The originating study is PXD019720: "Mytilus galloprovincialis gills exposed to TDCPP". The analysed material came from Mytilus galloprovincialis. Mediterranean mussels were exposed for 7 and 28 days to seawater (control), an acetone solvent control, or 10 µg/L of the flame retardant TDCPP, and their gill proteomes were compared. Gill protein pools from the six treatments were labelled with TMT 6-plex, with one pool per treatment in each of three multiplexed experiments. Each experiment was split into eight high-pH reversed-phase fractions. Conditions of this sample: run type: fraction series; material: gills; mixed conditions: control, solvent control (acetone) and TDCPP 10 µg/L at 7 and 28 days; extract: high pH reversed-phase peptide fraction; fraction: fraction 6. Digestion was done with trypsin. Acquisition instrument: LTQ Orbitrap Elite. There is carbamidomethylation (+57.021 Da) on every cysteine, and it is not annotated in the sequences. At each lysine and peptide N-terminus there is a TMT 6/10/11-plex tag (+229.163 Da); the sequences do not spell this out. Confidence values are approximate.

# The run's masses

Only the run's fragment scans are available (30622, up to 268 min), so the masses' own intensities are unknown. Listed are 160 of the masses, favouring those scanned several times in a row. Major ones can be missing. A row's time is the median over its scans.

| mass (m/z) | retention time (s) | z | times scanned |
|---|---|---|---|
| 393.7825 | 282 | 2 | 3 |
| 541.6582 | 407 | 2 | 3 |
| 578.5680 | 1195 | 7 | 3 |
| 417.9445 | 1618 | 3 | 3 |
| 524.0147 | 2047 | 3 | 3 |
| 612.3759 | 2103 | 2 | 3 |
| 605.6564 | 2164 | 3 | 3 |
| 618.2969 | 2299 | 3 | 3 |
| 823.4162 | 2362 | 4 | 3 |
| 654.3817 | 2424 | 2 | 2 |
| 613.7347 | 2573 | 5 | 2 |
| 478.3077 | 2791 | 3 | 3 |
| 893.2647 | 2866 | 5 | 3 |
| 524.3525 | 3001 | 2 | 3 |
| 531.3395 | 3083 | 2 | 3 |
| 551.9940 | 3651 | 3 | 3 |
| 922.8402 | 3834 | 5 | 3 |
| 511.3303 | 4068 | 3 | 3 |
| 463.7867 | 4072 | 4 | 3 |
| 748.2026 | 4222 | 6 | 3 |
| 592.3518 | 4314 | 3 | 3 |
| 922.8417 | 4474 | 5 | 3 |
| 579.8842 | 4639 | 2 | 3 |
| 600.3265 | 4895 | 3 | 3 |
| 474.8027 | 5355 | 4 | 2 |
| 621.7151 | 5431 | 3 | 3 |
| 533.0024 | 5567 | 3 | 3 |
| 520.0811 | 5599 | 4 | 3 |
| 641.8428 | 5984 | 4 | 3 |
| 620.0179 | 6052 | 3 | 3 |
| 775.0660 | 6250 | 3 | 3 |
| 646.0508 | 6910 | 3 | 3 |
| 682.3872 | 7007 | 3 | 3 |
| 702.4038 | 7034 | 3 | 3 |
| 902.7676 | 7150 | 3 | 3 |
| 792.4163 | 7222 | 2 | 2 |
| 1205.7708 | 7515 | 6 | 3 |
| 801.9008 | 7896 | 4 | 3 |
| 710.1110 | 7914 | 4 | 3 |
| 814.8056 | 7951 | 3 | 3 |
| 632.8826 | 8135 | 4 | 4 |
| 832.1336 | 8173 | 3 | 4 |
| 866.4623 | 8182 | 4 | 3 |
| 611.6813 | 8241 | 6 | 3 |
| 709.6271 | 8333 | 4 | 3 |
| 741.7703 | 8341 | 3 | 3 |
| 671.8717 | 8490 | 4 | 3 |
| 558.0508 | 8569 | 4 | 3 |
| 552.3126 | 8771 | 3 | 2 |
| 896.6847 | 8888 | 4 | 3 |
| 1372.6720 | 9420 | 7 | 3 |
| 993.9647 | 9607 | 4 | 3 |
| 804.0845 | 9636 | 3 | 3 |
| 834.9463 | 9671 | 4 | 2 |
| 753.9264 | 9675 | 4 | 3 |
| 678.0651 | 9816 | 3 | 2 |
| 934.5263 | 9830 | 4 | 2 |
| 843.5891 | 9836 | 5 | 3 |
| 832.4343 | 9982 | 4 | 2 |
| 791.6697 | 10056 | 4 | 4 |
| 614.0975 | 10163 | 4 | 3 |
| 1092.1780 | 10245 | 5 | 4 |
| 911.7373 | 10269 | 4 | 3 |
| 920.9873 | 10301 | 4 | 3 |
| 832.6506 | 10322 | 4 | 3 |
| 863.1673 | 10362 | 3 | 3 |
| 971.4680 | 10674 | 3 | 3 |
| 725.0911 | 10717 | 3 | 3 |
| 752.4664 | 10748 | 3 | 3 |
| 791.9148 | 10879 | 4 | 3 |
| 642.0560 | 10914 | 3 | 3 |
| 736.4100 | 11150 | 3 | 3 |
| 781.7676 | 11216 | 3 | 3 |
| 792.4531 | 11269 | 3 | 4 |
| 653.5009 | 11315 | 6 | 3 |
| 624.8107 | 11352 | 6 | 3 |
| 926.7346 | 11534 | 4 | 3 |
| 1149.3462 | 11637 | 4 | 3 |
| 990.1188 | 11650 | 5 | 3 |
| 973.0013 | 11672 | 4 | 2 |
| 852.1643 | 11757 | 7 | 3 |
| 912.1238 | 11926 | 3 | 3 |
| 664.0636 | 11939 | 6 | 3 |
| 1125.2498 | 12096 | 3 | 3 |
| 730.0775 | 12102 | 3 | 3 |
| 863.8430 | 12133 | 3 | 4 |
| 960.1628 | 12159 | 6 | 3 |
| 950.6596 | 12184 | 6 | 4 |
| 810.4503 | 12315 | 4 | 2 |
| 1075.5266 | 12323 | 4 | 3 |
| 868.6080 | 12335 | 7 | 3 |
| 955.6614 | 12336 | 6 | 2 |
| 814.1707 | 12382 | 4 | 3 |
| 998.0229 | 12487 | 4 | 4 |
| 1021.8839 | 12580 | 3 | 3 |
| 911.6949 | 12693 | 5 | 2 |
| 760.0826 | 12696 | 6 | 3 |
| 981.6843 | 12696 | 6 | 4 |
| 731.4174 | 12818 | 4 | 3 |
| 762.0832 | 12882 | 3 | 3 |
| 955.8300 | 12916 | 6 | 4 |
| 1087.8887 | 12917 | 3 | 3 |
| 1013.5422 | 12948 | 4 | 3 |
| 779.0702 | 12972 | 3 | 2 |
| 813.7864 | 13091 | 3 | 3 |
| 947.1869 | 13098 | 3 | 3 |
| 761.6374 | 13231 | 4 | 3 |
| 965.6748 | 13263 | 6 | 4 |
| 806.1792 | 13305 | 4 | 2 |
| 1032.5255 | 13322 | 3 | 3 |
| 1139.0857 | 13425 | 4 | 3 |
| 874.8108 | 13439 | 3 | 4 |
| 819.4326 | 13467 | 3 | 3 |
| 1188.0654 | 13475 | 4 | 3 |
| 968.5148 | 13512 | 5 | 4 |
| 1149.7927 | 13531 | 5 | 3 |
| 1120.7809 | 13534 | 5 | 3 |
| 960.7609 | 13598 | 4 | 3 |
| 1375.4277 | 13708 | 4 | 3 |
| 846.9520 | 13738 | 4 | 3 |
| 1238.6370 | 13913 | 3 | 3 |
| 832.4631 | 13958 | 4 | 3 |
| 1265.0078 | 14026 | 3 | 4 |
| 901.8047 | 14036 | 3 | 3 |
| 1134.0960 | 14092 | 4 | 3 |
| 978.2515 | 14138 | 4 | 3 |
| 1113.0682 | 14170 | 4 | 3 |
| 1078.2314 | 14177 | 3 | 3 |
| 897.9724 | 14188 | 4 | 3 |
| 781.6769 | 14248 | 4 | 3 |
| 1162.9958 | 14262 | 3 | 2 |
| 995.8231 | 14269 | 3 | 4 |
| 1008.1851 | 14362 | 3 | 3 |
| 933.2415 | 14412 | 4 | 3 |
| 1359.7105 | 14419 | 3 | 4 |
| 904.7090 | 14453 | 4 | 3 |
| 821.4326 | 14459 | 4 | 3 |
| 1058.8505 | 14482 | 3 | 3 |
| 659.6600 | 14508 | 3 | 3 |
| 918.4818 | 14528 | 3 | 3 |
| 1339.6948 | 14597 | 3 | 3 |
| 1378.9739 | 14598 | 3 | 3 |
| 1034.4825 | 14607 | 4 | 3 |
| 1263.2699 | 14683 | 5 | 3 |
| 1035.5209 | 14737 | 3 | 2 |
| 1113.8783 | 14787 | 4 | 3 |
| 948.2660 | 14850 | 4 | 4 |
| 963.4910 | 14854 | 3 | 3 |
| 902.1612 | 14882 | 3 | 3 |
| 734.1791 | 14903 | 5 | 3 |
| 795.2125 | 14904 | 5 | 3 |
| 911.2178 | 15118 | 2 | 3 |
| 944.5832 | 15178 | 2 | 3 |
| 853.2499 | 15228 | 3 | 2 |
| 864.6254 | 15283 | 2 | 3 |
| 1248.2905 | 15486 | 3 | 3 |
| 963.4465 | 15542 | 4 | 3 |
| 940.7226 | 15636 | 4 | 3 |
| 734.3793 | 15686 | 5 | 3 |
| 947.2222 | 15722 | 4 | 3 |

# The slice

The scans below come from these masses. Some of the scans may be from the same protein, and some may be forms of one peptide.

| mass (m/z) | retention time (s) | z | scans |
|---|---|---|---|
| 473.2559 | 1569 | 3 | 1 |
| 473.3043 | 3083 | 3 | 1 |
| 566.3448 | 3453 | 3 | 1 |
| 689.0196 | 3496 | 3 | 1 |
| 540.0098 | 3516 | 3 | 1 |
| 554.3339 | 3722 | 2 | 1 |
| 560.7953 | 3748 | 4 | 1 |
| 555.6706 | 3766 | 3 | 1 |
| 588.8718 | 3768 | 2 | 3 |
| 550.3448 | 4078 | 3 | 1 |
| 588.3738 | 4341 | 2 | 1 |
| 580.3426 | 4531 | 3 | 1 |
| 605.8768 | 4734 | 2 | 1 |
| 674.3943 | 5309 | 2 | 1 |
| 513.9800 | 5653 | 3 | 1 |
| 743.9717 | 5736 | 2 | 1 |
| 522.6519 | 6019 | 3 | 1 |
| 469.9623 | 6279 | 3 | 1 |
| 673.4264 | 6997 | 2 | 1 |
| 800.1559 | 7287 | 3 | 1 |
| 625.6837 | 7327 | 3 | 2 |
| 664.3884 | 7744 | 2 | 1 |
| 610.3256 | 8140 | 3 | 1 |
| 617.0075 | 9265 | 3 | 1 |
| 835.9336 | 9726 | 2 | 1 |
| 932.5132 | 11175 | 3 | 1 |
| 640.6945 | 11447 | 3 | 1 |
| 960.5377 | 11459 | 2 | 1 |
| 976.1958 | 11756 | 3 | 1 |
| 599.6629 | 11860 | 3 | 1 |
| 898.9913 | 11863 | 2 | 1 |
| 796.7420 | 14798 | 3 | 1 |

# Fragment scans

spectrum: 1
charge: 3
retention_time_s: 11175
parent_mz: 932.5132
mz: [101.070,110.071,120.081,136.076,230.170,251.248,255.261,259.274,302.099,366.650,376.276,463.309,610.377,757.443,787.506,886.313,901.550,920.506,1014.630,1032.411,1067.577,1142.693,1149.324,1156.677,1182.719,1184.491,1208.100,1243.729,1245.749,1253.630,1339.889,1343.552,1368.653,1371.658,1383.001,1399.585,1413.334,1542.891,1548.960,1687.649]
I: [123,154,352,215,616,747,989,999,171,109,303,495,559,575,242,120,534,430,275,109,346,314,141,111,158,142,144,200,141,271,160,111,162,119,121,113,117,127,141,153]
Marked peaks: 376.276 = y1, 463.309 = y2, 610.377 = y3, 757.443 = y4, 920.506 = y5, 1067.577 = y6, 1253.630 = y8, 1368.653 = y9, 787.506 = b3, 901.550 = b4, 1014.630 = b5, 1142.693 = b6, 1243.729 = b7, 1542.891 = b10, 302.099 = internal DGE, 101.070 = imm. Q, 120.081 = imm. F, 136.076 = imm. Y, 230.170 = whole tag
Top candidate: KAENIQTALDGEFYFFSK
Estimated probability: 99%
Could also be: none in contention
From: Peptidase S9 prolyl oligopeptidase catalytic domain-containing protein (MGAL_10B015436, A0A8B6CZV8)

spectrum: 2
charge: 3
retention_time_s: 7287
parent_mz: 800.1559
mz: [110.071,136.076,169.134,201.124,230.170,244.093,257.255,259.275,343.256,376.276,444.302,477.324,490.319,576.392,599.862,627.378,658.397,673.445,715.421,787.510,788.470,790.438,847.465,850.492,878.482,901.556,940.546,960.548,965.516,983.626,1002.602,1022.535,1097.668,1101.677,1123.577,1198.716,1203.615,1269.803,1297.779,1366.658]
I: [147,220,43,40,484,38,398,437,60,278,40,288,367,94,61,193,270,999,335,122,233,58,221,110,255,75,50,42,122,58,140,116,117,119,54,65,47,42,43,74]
Marked peaks: 376.276 = y1, 477.324 = y2, 576.392 = y3, 673.445 = y4, 788.470 = y5, 901.556 = y6, 1002.602 = y7, 1101.677 = y8, 787.510 = b3, 983.626 = b5, 1097.668 = b6, 1198.716 = b7, 599.862 = b7²⁺, 1297.779 = b8, 230.170 = whole tag
Top candidate: AKEPVNTVVTIDPVTK
Estimated probability: 99%
Could also be: none in contention
From: Peptidase S9 prolyl oligopeptidase catalytic domain-containing protein (MGAL_10B015436, A0A8B6CZV8)

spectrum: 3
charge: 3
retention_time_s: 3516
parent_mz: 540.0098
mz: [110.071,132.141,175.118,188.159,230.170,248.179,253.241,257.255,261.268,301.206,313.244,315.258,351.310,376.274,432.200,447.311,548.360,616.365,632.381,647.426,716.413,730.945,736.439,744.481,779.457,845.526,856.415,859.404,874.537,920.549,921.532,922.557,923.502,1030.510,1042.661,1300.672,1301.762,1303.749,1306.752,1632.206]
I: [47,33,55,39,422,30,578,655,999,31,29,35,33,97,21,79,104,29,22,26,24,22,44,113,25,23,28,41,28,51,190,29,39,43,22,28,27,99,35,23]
Marked peaks: 376.274 = y1, 447.311 = y2, 548.360 = y3, 647.426 = y4, 744.481 = y5, 845.526 = y6, 874.537 = b4, 230.170 = whole tag
Top candidate: GKETPVTAK
Estimated probability: 90%
Could also be: none in contention
From: Translation initiation factor 4E (MGAL_10B077300, A0A8B6BYL3)

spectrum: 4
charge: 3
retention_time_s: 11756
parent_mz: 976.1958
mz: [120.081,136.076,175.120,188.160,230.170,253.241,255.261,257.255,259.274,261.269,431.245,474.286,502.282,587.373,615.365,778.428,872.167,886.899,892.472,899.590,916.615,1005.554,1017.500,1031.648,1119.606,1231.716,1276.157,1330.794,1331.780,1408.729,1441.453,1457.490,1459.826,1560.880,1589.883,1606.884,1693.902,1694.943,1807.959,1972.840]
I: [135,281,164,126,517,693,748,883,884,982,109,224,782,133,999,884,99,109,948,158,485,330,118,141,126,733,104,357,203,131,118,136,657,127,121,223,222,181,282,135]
Marked peaks: 175.120 = y1, 916.615 = y6, 1031.648 = y7, 1231.716 = y9, 1330.794 = y10, 1459.826 = y11, 1606.884 = y12, 1693.902 = y13, 1807.959 = y14, 431.245 = b2, 502.282 = b3, 615.365 = b4, 778.428 = b5, 892.472 = b6, 1005.554 = b7, 1119.606 = b8, 899.590 = y6-NH3, 1589.883 = y12-NH3, 474.286 = a3, 587.373 = a4, 120.081 = imm. F, 136.076 = imm. Y, 230.170 = whole tag
Top candidate: SNALYNLNNSFEVAEDKLGLTR
Estimated probability: 99%
Could also be: none in contention
From: Spectrin beta chain (MGAL_10B079156, A0A8B6DD73)

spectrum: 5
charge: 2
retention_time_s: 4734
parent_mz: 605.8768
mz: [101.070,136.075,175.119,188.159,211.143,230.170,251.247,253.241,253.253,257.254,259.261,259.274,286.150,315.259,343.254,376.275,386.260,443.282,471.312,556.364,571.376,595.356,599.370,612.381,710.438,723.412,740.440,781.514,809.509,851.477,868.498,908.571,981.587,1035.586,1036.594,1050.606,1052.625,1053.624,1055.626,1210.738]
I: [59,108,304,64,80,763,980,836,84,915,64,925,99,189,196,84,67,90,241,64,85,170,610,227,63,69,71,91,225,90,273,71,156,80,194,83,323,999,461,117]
Marked peaks: 175.119 = y1, 612.381 = y5, 740.440 = y6, 868.498 = y7, 343.254 = b1, 471.312 = b2, 599.370 = b3, 809.509 = b5, 908.571 = b6, 286.150 = y2-NH3, 595.356 = y5-NH3, 723.412 = y6-NH3, 851.477 = y7-NH3, 315.259 = a1, 571.376 = a3, 781.514 = a5, 1210.738 = precursor, 101.070 = imm. Q, 230.170 = whole tag
Top candidate: IQQPLVQR
Estimated probability: 99%
Could also be: none in contention
From: Spectrin beta chain (MGAL_10B079156, A0A8B6DD73)

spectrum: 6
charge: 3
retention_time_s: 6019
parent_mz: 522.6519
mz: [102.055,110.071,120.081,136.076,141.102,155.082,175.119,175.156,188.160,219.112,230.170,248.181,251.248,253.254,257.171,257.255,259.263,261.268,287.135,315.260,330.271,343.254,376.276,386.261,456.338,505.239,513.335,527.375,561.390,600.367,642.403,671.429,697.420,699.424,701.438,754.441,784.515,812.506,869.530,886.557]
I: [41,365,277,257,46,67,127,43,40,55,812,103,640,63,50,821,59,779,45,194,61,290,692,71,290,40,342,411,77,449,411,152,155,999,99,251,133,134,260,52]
Marked peaks: 376.276 = y1, 513.335 = y2, 257.171 = y2²⁺, 600.367 = y3, 697.420 = y4, 754.441 = y5, 343.254 = b1, 456.338 = b2, 527.375 = b3, 642.403 = b4, 699.424 = b5, 812.506 = b6, 869.530 = b7, 315.260 = a1, 671.429 = a5, 784.515 = a6, 155.082 = internal GP, 110.071 = imm. H, 230.170 = whole tag
Top candidate: ILAN[Deamidated]GIGPSHK
Estimated probability: 99%
Could also be: none in contention
From: Myosin VII (MGAL_10B076755, A0A8B6H951)

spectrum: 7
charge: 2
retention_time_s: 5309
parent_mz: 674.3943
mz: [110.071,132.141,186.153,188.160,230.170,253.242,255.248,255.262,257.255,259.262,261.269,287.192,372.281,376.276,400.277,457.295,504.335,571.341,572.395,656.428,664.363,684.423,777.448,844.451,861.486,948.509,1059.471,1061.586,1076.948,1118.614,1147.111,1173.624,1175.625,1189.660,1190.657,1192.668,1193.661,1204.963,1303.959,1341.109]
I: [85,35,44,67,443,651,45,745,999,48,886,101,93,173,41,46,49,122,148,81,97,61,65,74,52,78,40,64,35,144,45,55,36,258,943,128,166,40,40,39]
Marked peaks: 376.276 = y1, 504.335 = y2, 664.363 = y3, 777.448 = y4, 948.509 = y6, 1061.586 = y7, 287.192 = b1, 400.277 = b2, 457.295 = b3, 571.341 = b4, 684.423 = b5, 844.451 = b6, 372.281 = a2, 656.428 = a5, 230.170 = whole tag
Top candidate: GIGNLCQK
Estimated probability: 90%
Could also be: none in contention
From: L-serine ammonia-lyase (MGAL_10B011838, A0A8B6FST8)

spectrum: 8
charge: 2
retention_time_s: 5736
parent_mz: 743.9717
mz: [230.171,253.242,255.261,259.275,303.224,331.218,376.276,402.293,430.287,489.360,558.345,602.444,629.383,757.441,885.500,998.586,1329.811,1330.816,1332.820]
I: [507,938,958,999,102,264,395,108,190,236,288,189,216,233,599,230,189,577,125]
Marked peaks: 376.276 = y1, 489.360 = y2, 602.444 = y3, 331.218 = b1, 430.287 = b2, 558.345 = b3, 629.383 = b4, 757.441 = b5, 885.500 = b6, 998.586 = b7, 303.224 = a1, 402.293 = a2, 230.171 = whole tag
Top candidate: TVQAQQIIK
Estimated probability: 99%
Could also be: none in contention
From: Uncharacterized protein (MGAL_10B091756, A0A8B6F851)

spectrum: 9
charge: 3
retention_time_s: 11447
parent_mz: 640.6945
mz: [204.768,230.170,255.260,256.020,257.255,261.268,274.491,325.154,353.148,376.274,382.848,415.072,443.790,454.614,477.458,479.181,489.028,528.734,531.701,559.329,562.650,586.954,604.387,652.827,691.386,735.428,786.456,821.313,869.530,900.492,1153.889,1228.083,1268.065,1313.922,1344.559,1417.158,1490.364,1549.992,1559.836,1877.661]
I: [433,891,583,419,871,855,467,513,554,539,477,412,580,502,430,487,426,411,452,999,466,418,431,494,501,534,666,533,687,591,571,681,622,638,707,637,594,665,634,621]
Marked peaks: 376.274 = y1, 604.387 = y3, 735.428 = y4, 559.329 = b3, 786.456 = b5, 900.492 = b6, 230.170 = whole tag
Top candidate: ISEINNVWMDLK
Estimated probability: 99%
Could also be: none in contention
From: Spectrin beta chain (MGAL_10B079156, A0A8B6DD73)

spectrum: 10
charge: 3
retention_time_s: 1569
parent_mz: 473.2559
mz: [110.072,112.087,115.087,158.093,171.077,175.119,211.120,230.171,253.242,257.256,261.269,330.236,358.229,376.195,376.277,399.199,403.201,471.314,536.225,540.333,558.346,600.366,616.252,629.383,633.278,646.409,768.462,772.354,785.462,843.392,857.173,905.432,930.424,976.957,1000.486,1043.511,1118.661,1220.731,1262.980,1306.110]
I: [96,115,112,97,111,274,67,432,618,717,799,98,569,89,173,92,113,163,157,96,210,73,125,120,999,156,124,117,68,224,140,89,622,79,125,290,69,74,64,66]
Marked peaks: 175.119 = y1, 376.195 = y3, 536.225 = y4, 633.278 = y5, 358.229 = b1, 471.314 = b2, 558.346 = b3, 629.383 = b4, 158.093 = y1-NH3, 616.252 = y5-NH3, 772.354 = y6-NH3, 843.392 = y7-NH3, 930.424 = y8-NH3, 1043.511 = y9-NH3, 540.333 = b3-H2O, 768.462 = b5-NH3, 330.236 = a1, 112.087 = imm. R-NH3, 230.171 = whole tag
Top candidate: QISARPCNSR
Estimated probability: 99%
Could also be: none in contention
From: RNA-binding protein Musashi (MGAL_10B071074, A0A8B6E2E1)

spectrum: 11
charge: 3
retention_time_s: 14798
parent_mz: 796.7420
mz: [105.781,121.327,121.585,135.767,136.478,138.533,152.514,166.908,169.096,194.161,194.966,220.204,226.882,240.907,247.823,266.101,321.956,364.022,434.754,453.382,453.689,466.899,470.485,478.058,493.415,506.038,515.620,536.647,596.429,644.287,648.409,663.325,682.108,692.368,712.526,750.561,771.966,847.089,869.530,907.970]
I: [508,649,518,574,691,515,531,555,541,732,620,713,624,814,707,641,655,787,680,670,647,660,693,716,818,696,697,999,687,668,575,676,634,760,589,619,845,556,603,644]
Marked peaks: nothing assigned
Top candidate: none found

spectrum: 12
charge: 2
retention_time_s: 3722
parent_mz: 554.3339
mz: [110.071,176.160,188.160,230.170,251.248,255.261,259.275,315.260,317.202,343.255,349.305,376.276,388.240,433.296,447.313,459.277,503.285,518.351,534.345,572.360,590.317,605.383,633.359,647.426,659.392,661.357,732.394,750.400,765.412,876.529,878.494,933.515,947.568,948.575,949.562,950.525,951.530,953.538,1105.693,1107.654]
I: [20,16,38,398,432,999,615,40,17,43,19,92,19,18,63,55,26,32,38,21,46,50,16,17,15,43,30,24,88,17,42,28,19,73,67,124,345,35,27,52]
Marked peaks: 376.276 = y1, 447.313 = y2, 518.351 = y3, 590.317 = b4, 661.357 = b5, 732.394 = b6, 633.359 = a5, 230.170 = whole tag
Top candidate: VGM[Oxidation]GAAK
Estimated probability: 45%
Could also be: none in contention
From: Splicing factor 3B subunit 1 (MGAL_10B092349B, A0A8B6BL43), if the peptide is right

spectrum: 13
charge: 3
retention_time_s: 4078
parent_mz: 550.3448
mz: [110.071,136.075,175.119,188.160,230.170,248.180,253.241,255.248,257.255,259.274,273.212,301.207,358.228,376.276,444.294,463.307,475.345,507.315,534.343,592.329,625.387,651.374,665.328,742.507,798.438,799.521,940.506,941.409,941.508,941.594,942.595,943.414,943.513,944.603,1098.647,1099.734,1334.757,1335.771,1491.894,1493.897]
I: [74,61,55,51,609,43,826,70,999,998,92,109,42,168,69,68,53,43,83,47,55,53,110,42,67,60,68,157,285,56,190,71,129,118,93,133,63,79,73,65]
Marked peaks: 376.276 = y1, 463.307 = y2, 534.343 = y3, 1098.647 = b6-NH3, 230.170 = whole tag
Top candidate: DKTALQASK
Estimated probability: 90%
Could also be: none in contention
From: Protein SCO1/2 (MGAL_10B071548, A0A8B6FNK2)

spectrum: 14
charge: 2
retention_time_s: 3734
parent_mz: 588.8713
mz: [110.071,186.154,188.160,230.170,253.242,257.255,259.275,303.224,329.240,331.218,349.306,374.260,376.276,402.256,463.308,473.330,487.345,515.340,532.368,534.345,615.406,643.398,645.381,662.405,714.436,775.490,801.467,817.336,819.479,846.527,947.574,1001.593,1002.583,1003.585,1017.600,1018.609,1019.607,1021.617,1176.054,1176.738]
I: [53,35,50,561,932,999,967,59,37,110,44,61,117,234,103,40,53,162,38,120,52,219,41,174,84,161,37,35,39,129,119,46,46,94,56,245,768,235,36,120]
Relative to scan 13, the neutral mass is about 472.28 Da lighter. The peaks in common include scan 13's y1, y2 and y3.
Marked peaks: 376.276 = y1, 463.308 = y2, 534.345 = y3, 662.405 = y4, 775.490 = y5, 846.527 = y6, 331.218 = b1, 402.256 = b2, 515.340 = b3, 643.398 = b4, 714.436 = b5, 801.467 = b6, 645.381 = y4-NH3, 303.224 = a1, 374.260 = a2, 487.345 = a3, 615.406 = a4, 1176.738 = precursor, 230.170 = whole tag
Top candidate: TALQASK
Estimated probability: 99%
Could also be: none in contention
From: Protein SCO1/2 (MGAL_10B071548, A0A8B6FNK2)

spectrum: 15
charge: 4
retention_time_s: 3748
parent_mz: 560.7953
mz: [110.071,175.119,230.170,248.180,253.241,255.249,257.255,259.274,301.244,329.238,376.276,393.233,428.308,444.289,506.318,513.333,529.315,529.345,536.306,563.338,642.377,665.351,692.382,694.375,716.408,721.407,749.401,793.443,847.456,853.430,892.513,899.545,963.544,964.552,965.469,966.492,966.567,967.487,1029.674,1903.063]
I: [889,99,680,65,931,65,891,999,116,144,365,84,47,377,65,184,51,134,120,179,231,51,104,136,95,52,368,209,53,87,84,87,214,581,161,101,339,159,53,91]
Marked peaks: 376.276 = y1, 513.333 = y2, 642.377 = y3, 393.233 = b1, 506.318 = b2, 692.382 = b4, 749.401 = b5, 721.407 = a5, 110.071 = imm. H, 230.170 = whole tag
Top candidate: YLEGGHASGFNHVEHK
Estimated probability: 90%
Could also be: none in contention
From: Advillin (MGAL_10B091153, A0A8B6C281)

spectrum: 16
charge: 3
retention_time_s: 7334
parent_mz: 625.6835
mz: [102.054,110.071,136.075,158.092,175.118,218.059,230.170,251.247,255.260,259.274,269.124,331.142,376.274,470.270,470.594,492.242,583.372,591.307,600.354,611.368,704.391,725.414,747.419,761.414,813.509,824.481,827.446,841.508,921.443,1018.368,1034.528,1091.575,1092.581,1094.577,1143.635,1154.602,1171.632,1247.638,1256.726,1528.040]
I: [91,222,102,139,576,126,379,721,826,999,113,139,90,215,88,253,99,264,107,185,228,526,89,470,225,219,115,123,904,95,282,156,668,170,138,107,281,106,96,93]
Marked peaks: 175.118 = y1, 492.242 = y4, 591.307 = y5, 704.391 = y6, 761.414 = y7, 921.443 = y8, 1034.528 = y9, 1247.638 = y11, 841.508 = b5, 1171.632 = b8, 158.092 = y1-NH3, 611.368 = b3-NH3, 725.414 = b4-NH3, 824.481 = b5-NH3, 813.509 = a5, 218.059 = internal CG, 331.142 = internal LCG, 102.054 = imm. E, 230.170 = whole tag
Top candidate: LRENVLCGLVSTER
Estimated probability: 99%
Could also be: none in contention
From: Transcription elongation factor (MGAL_10B094385, A0A8B6FNQ5)

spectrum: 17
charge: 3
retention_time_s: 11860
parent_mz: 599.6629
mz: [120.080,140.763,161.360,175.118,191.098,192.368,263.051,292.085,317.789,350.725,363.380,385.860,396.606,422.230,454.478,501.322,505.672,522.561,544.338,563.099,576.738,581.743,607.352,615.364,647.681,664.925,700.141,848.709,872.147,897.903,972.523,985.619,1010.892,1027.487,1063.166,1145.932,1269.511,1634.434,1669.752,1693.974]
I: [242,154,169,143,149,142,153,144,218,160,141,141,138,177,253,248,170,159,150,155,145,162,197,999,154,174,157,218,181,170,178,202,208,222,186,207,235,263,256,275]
Marked peaks: 175.118 = y1, 607.352 = y5, 501.322 = b3, 615.364 = b4, 972.523 = b7, 120.080 = imm. F
Top candidate: ASINVEEAFFTLAR
Estimated probability: 90%
Could also be: none in contention
From: Ras-related protein Rab-8A (MGAL_10B080464, A0A8B6CVN8)

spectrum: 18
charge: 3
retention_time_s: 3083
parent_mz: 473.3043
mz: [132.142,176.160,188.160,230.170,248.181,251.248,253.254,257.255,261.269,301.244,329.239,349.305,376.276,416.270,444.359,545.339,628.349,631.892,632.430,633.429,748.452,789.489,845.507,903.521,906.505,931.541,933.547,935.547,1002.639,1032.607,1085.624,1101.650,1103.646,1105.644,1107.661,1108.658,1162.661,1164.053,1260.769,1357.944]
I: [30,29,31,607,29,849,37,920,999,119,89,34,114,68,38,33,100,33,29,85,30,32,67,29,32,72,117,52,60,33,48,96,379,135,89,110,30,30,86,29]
Marked peaks: 376.276 = y1, 1002.639 = y5, 545.339 = y6²⁺, 329.239 = b1, 416.270 = b2, 628.349 = b4, 301.244 = a1, 230.170 = whole tag
Top candidate: VSPDGKK
Estimated probability: 60%
Could also be: none in contention
From: Peptidase S9 prolyl oligopeptidase catalytic domain-containing protein (MGAL_10B015436, A0A8B6CZV8), if the peptide is right

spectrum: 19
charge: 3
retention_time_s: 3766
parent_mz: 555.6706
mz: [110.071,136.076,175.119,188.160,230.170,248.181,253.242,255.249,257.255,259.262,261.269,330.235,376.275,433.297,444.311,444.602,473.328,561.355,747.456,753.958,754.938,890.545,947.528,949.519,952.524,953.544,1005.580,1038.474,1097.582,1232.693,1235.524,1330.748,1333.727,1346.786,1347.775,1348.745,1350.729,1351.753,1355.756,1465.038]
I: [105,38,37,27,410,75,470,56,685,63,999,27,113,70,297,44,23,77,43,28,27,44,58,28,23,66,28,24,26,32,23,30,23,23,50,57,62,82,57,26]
Marked peaks: 376.275 = y1, 433.297 = y2, 561.355 = y3, 747.456 = y5, 947.528 = y7, 1005.580 = b5, 230.170 = whole tag
Top candidate: MKAESVQGK
Estimated probability: 90%
Could also be: none in contention
From: Spectrin beta chain (MGAL_10B079156, A0A8B6DD73)

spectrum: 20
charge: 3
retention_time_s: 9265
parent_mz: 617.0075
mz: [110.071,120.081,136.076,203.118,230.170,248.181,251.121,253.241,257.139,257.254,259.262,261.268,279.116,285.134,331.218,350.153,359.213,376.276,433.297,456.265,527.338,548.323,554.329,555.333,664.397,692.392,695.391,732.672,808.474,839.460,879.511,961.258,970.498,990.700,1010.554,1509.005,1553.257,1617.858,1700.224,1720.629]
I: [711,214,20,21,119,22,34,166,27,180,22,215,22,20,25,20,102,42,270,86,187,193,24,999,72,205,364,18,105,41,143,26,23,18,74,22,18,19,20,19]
Marked peaks: 376.276 = y1, 433.297 = y2, 548.323 = y3, 695.391 = y4, 808.474 = y5, 879.511 = y6, 1010.554 = y7, 359.213 = b1, 456.265 = b2, 555.333 = b3, 692.392 = b4, 839.460 = b5, 970.498 = b6, 331.218 = a1, 527.338 = a3, 664.397 = a4, 251.121 = internal FM-CO, 257.139 = internal HF-CO, 279.116 = internal FM, 285.134 = internal HF, 350.153 = internal FMA, 110.071 = imm. H, 120.081 = imm. F, 230.170 = whole tag
Top candidate: EPVHFMAIFDGK
Estimated probability: 99%
Could also be: none in contention
From: Advillin (MGAL_10B091153, A0A8B6C281)

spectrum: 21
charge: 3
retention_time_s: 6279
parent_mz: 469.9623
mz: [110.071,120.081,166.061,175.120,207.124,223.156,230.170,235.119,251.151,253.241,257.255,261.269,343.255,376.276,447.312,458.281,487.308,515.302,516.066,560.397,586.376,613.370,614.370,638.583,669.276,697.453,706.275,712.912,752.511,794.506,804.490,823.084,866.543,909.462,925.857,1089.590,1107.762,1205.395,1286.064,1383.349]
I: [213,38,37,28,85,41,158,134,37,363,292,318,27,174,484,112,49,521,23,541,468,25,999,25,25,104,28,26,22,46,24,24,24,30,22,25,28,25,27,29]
Marked peaks: 376.276 = y1, 447.312 = y2, 560.397 = y3, 697.453 = y4, 794.506 = y5, 343.255 = b1, 458.281 = b2, 515.302 = b3, 614.370 = b4, 487.308 = a3, 586.376 = a4, 207.124 = internal PH-CO, 223.156 = internal HL-CO, 235.119 = internal PH, 251.151 = internal HL, 110.071 = imm. H, 230.170 = whole tag
Top candidate: LDGVPHLAK
Estimated probability: 99%
Could also be: none in contention
From: D-arabinono-1,4-lactone oxidase C-terminal domain-containing protein (MGAL_10B079967, A0A8B6GYD2)

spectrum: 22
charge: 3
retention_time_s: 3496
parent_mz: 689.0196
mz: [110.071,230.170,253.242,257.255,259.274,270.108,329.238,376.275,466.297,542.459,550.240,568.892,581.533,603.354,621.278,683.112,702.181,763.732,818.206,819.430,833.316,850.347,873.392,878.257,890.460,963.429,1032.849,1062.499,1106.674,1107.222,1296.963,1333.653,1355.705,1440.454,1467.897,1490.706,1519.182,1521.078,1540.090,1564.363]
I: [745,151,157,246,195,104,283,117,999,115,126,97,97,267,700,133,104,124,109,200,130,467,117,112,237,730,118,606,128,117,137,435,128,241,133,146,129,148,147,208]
Marked peaks: 550.240 = y4, 621.278 = y5, 850.347 = y7, 963.429 = y8, 1062.499 = y9, 1333.653 = y12, 329.238 = b1, 466.297 = b2, 603.354 = b3, 819.430 = b5, 890.460 = b6, 833.316 = y7-NH3, 110.071 = imm. H, 230.170 = whole tag
Top candidate: VHHESAIVLNDATCNR
Estimated probability: 99%
Could also be: none in contention
From: Spectrin beta chain (MGAL_10B079156, A0A8B6DD73)

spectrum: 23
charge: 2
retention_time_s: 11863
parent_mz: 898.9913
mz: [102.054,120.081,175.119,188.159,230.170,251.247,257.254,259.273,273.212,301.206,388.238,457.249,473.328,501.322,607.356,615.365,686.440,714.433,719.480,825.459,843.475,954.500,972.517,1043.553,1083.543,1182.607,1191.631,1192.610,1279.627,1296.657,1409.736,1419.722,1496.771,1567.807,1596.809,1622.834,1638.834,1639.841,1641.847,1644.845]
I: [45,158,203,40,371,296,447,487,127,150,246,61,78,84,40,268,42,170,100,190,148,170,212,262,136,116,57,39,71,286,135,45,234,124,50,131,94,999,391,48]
The same neutral mass as scan 17, at another charge and at about the same time. The peaks in common include scan 17's b3, b4, b7, y1 and y5.
Marked peaks: 175.119 = y1, 607.356 = y5, 825.459 = y7, 954.500 = y8, 1083.543 = y9, 1182.607 = y10, 1296.657 = y11, 1409.736 = y12, 1496.771 = y13, 301.206 = b1, 388.238 = b2, 501.322 = b3, 615.365 = b4, 714.433 = b5, 843.475 = b6, 972.517 = b7, 1043.553 = b8, 1279.627 = y11-NH3, 273.212 = a1, 473.328 = a3, 686.440 = a5, 102.054 = imm. E, 120.081 = imm. F, 230.170 = whole tag
Top candidate: ASINVEEAFFTLAR
Estimated probability: 99%
Could also be: none in contention
From: Ras-related protein Rab-8A (MGAL_10B080464, A0A8B6CVN8)

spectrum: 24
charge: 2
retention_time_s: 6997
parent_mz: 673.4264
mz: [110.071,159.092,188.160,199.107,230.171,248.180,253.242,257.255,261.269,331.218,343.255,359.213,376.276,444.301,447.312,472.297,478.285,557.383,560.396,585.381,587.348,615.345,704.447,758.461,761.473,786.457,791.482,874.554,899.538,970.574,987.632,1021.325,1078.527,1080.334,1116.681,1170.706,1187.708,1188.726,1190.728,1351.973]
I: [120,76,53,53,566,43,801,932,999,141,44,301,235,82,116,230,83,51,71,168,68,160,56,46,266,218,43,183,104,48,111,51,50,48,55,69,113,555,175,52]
Marked peaks: 376.276 = y1, 447.312 = y2, 560.396 = y3, 761.473 = y5, 874.554 = y6, 987.632 = y7, 359.213 = b1, 472.297 = b2, 585.381 = b3, 786.457 = b5, 899.538 = b6, 970.574 = b7, 331.218 = a1, 444.301 = a2, 557.383 = a3, 758.461 = a5, 230.171 = whole tag
Top candidate: EIISNLAK
Estimated probability: 99%
Could also be: none in contention
From: Splicing factor 3B subunit 1 (MGAL_10B092349B, A0A8B6BL43)

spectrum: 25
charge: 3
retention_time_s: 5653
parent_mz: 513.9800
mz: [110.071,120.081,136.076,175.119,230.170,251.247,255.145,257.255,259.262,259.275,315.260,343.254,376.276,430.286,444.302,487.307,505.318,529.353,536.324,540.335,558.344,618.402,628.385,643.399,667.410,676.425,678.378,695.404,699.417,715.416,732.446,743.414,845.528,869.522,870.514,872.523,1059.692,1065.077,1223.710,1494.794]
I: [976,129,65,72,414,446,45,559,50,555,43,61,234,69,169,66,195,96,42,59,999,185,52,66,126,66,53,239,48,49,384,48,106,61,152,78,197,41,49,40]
Marked peaks: 376.276 = y1, 505.318 = y2, 618.402 = y3, 732.446 = y4, 845.528 = y5, 343.254 = b1, 444.302 = b2, 558.344 = b3, 695.404 = b4, 487.307 = y2-H2O, 715.416 = y4-NH3, 540.335 = b3-H2O, 678.378 = b4-NH3, 315.260 = a1, 667.410 = a4, 110.071 = imm. H, 230.170 = whole tag
Top candidate: LTNHLNLEK
Estimated probability: 99%
Could also be: none in contention
From: Leucine-rich repeat-containing protein 16 (MGAL_10B003826, A0A8B6BI20)

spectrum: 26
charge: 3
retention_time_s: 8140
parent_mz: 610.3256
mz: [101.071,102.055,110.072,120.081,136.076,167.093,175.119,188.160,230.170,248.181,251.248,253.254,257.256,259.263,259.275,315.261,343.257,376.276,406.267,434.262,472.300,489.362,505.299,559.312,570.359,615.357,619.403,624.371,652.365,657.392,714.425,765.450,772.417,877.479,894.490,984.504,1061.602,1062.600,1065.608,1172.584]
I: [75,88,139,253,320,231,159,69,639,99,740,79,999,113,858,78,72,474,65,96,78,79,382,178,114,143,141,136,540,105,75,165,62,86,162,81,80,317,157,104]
Marked peaks: 175.119 = y1, 615.357 = y5, 714.425 = y6, 559.312 = b3, 984.504 = b7, 101.071 = imm. Q, 230.170 = whole tag
Top candidate: MPTPVNDMVLAQQR
Estimated probability: 90%
Could also be: none in contention
From: Leucine-rich repeat-containing protein 16 (MGAL_10B003826, A0A8B6BI20)

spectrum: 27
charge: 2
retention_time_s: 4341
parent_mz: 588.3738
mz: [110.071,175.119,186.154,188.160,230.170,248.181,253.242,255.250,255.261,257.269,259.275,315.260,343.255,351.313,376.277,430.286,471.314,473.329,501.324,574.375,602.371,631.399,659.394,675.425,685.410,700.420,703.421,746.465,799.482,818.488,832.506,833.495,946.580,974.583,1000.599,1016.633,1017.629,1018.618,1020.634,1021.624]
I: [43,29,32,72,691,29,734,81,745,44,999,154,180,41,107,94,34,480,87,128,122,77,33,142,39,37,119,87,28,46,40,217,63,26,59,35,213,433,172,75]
Marked peaks: 376.277 = y1, 473.329 = y2, 574.375 = y3, 675.425 = y4, 746.465 = y5, 833.495 = y6, 343.255 = b1, 430.286 = b2, 501.324 = b3, 602.371 = b4, 703.421 = b5, 685.410 = b5-H2O, 315.260 = a1, 230.170 = whole tag
Top candidate: LSATTPK
Estimated probability: 99%
Could also be: none in contention
From: Translation initiation factor 4E (MGAL_10B077300, A0A8B6BYL3)

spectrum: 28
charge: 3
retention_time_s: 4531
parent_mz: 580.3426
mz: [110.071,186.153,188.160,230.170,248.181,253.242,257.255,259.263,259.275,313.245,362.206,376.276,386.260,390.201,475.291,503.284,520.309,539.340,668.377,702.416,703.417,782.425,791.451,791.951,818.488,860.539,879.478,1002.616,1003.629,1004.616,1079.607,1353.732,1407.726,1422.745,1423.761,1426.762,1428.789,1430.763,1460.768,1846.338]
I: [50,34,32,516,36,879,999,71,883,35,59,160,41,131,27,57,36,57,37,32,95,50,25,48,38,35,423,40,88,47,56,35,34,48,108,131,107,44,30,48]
Marked peaks: 376.276 = y1, 539.340 = y2, 668.377 = y3, 782.425 = y4, 879.478 = y5, 390.201 = b1, 503.284 = b2, 860.539 = b3, 362.206 = a1, 475.291 = a2, 230.170 = whole tag
Top candidate: CIKPNEYK
Estimated probability: 99%
Could also be: none in contention
From: Myosin VII (MGAL_10B076755, A0A8B6H951)

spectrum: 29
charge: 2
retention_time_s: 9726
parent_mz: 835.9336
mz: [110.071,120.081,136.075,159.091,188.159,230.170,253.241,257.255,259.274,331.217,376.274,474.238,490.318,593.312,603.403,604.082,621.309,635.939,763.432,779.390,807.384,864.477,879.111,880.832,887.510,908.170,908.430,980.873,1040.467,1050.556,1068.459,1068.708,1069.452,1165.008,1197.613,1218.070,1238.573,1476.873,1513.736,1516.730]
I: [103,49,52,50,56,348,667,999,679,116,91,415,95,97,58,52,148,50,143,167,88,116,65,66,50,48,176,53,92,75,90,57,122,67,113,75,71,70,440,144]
Marked peaks: 376.274 = y1, 490.318 = y3, 603.403 = y4, 763.432 = y5, 864.477 = y6, 1050.556 = y7, 1197.613 = y8, 474.238 = b2, 621.309 = b3, 807.384 = b4, 908.430 = b5, 1068.459 = b6, 1238.573 = b8, 331.217 = a1, 593.312 = a3, 779.390 = a4, 1040.467 = a6, 120.081 = imm. F, 159.091 = imm. W, 230.170 = whole tag
Top candidate: EDFWTCLGGK
Estimated probability: 99%
Could also be: none in contention
From: Advillin (MGAL_10B091153, A0A8B6C281)

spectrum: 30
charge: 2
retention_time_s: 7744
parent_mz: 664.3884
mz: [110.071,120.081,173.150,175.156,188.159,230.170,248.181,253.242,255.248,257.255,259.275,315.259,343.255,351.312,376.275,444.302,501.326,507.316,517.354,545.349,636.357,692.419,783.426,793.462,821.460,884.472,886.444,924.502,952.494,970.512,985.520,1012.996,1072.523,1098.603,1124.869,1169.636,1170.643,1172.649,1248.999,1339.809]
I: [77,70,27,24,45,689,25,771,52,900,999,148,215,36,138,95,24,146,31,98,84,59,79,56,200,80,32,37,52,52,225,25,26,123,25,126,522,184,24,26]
Marked peaks: 376.275 = y1, 507.316 = y2, 636.357 = y3, 783.426 = y4, 884.472 = y5, 985.520 = y6, 343.255 = b1, 444.302 = b2, 545.349 = b3, 692.419 = b4, 821.460 = b5, 952.494 = b6, 315.259 = a1, 517.354 = a3, 793.462 = a5, 924.502 = a6, 120.081 = imm. F, 230.170 = whole tag
Top candidate: LTTFEMK
Estimated probability: 99%
Could also be: none in contention
From: Spectrin beta chain (MGAL_10B079156, A0A8B6DD73)

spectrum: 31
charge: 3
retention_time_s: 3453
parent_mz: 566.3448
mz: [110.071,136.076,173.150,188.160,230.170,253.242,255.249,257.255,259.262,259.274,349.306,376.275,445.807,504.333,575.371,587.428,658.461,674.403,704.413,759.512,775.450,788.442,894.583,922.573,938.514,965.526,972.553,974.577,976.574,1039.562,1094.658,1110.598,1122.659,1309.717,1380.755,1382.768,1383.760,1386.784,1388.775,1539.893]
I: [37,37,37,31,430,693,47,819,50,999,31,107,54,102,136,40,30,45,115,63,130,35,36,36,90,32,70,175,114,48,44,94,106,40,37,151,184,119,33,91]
Marked peaks: 376.275 = y1, 504.333 = y2, 575.371 = y3, 704.413 = y4, 775.450 = y5, 938.514 = y6, 1039.562 = y7, 1110.598 = y8, 587.428 = b1, 658.461 = b2, 759.512 = b3, 922.573 = b4, 1122.659 = b6, 894.583 = a4, 1094.658 = a6, 136.076 = imm. Y, 230.170 = whole tag
Top candidate: KATYAEAQK
Estimated probability: 99%
Could also be: none in contention
From: C-type lectin domain-containing protein (AM593_10450, A0A3L5TS86)

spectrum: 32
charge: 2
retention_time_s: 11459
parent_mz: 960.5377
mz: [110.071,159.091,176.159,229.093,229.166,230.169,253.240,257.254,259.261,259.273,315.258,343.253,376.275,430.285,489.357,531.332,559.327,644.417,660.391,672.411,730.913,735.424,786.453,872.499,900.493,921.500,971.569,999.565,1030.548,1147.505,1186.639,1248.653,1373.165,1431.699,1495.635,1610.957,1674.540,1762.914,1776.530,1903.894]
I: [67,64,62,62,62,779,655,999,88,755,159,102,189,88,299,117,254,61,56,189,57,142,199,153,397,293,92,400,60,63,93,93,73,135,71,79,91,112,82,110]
Same neutral mass as scan 9, at another charge and at about the same time. The peaks in common include that scan's b3, b5, b6, y1 and y4.
Marked peaks: 376.275 = y1, 489.357 = y2, 735.424 = y4, 921.500 = y5, 1248.653 = y8, 343.253 = b1, 430.285 = b2, 559.327 = b3, 672.411 = b4, 786.453 = b5, 900.493 = b6, 999.565 = b7, 1431.699 = b10, 315.258 = a1, 531.332 = a3, 644.417 = a4, 872.499 = a6, 971.569 = a7, 159.091 = imm. W, 230.169 = whole tag
Top candidate: ISEINNVWMDLK
Estimated probability: 99%
Could also be: none in contention
From: Spectrin beta chain (MGAL_10B079156, A0A8B6DD73)

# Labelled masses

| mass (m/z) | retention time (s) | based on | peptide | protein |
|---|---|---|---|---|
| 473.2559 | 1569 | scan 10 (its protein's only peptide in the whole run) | QISARPCNSR | RNA-binding protein Musashi (A0A8B6E2E1) (rests on one peptide) |
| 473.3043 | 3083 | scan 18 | VSPDGKK (uncertain) | Peptidase S9 prolyl oligopeptidase catalytic domain-containing protein (A0A8B6CZV8), if the peptide is right |
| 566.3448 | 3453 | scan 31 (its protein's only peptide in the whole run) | KATYAEAQK | C-type lectin domain-containing protein (A0A3L5TS86) (rests on one peptide) |
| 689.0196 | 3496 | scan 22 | VHHESAIVLNDATCNR | Spectrin beta chain (A0A8B6DD73) |
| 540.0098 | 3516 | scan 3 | GKETPVTAK | Translation initiation factor 4E (A0A8B6BYL3) |
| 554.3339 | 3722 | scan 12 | VGM[Oxidation]GAAK (only a guess) | Splicing factor 3B subunit 1 (A0A8B6BL43), if the peptide is right |
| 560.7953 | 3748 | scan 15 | YLEGGHASGFNHVEHK | Advillin (A0A8B6C281) |
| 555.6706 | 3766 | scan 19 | MKAESVQGK | Spectrin beta chain (A0A8B6DD73) |
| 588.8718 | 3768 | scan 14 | TALQASK | Protein SCO1/2 (A0A8B6FNK2) |
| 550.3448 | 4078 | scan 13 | DKTALQASK | Protein SCO1/2 (A0A8B6FNK2) |
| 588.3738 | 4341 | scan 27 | LSATTPK | Translation initiation factor 4E (A0A8B6BYL3) |
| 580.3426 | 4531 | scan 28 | CIKPNEYK | Myosin VII (A0A8B6H951) |
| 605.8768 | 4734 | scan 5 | IQQPLVQR | Spectrin beta chain (A0A8B6DD73) |
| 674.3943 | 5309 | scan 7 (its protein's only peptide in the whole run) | GIGNLCQK | L-serine ammonia-lyase (A0A8B6FST8) (rests on one peptide) |
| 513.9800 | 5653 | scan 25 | LTNHLNLEK | Leucine-rich repeat-containing protein 16 (A0A8B6BI20) |
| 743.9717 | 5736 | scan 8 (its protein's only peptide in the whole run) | TVQAQQIIK | Uncharacterized protein (A0A8B6F851) (rests on one peptide) |
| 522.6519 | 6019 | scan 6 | ILAN[Deamidated]GIGPSHK | Myosin VII (A0A8B6H951) |
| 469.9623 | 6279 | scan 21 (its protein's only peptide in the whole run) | LDGVPHLAK | D-arabinono-1,4-lactone oxidase C-terminal domain-containing protein (A0A8B6GYD2) (rests on one peptide) |
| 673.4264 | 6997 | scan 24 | EIISNLAK | Splicing factor 3B subunit 1 (A0A8B6BL43) |
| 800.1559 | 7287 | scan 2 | AKEPVNTVVTIDPVTK | Peptidase S9 prolyl oligopeptidase catalytic domain-containing protein (A0A8B6CZV8) |
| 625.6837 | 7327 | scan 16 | LRENVLCGLVSTER | Transcription elongation factor (A0A8B6FNQ5) |
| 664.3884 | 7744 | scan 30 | LTTFEMK | Spectrin beta chain (A0A8B6DD73) |
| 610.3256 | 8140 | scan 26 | MPTPVNDMVLAQQR | Leucine-rich repeat-containing protein 16 (A0A8B6BI20) |
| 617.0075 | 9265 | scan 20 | EPVHFMAIFDGK | Advillin (A0A8B6C281) |
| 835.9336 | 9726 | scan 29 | EDFWTCLGGK | Advillin (A0A8B6C281) |
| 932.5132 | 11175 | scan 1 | KAENIQTALDGEFYFFSK | Peptidase S9 prolyl oligopeptidase catalytic domain-containing protein (A0A8B6CZV8) |
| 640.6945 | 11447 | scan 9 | ISEINNVWMDLK | Spectrin beta chain (A0A8B6DD73) |
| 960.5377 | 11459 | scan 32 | ISEINNVWMDLK | Spectrin beta chain (A0A8B6DD73) |
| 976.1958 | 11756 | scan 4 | SNALYNLNNSFEVAEDKLGLTR | Spectrin beta chain (A0A8B6DD73) |
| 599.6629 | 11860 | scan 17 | ASINVEEAFFTLAR | Ras-related protein Rab-8A (A0A8B6CVN8) |
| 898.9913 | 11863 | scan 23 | ASINVEEAFFTLAR | Ras-related protein Rab-8A (A0A8B6CVN8) |
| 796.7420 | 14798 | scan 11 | no label | - |

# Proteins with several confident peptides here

- Scans 1 and 2: 2 peptides of Peptidase S9 prolyl oligopeptidase catalytic domain-containing protein (MGAL_10B015436, A0A8B6CZV8). These scans cover residues 186-201 and 651-668 of its 687 residues. Scan 18 may belong here too.
- Scans 3 and 27: 2 peptides of Translation initiation factor 4E (MGAL_10B077300, A0A8B6BYL3). These scans cover residues 29-37 and 225-231 of its 903 residues.
- Scans 4, 5, 9, 19, 22, 30 and 32: 6 peptides of Spectrin beta chain (MGAL_10B079156, A0A8B6DD73). These scans cover residues 223-244, 275-283, 1036-1047, 1470-1477, 2078-2084 and 2293-2308 of its 2388 residues.
- Scans 6 and 28: 2 peptides of Myosin VII (MGAL_10B076755, A0A8B6H951). These scans cover residues 640-647 and 692-702 of its 2182 residues.
- Scans 13 and 14: 2 peptides of Protein SCO1/2 (MGAL_10B071548, A0A8B6FNK2). These scans cover residues 299-307 of its 318 residues.
- Scans 15, 20 and 29: 3 peptides of Advillin (MGAL_10B091153, A0A8B6C281). These scans cover residues 121-136, 489-500 and 600-609 of its 794 residues.
- Scans 25 and 26: 2 peptides of Leucine-rich repeat-containing protein 16 (MGAL_10B003826, A0A8B6BI20). These scans cover residues 645-658 and 871-879 of its 1574 residues.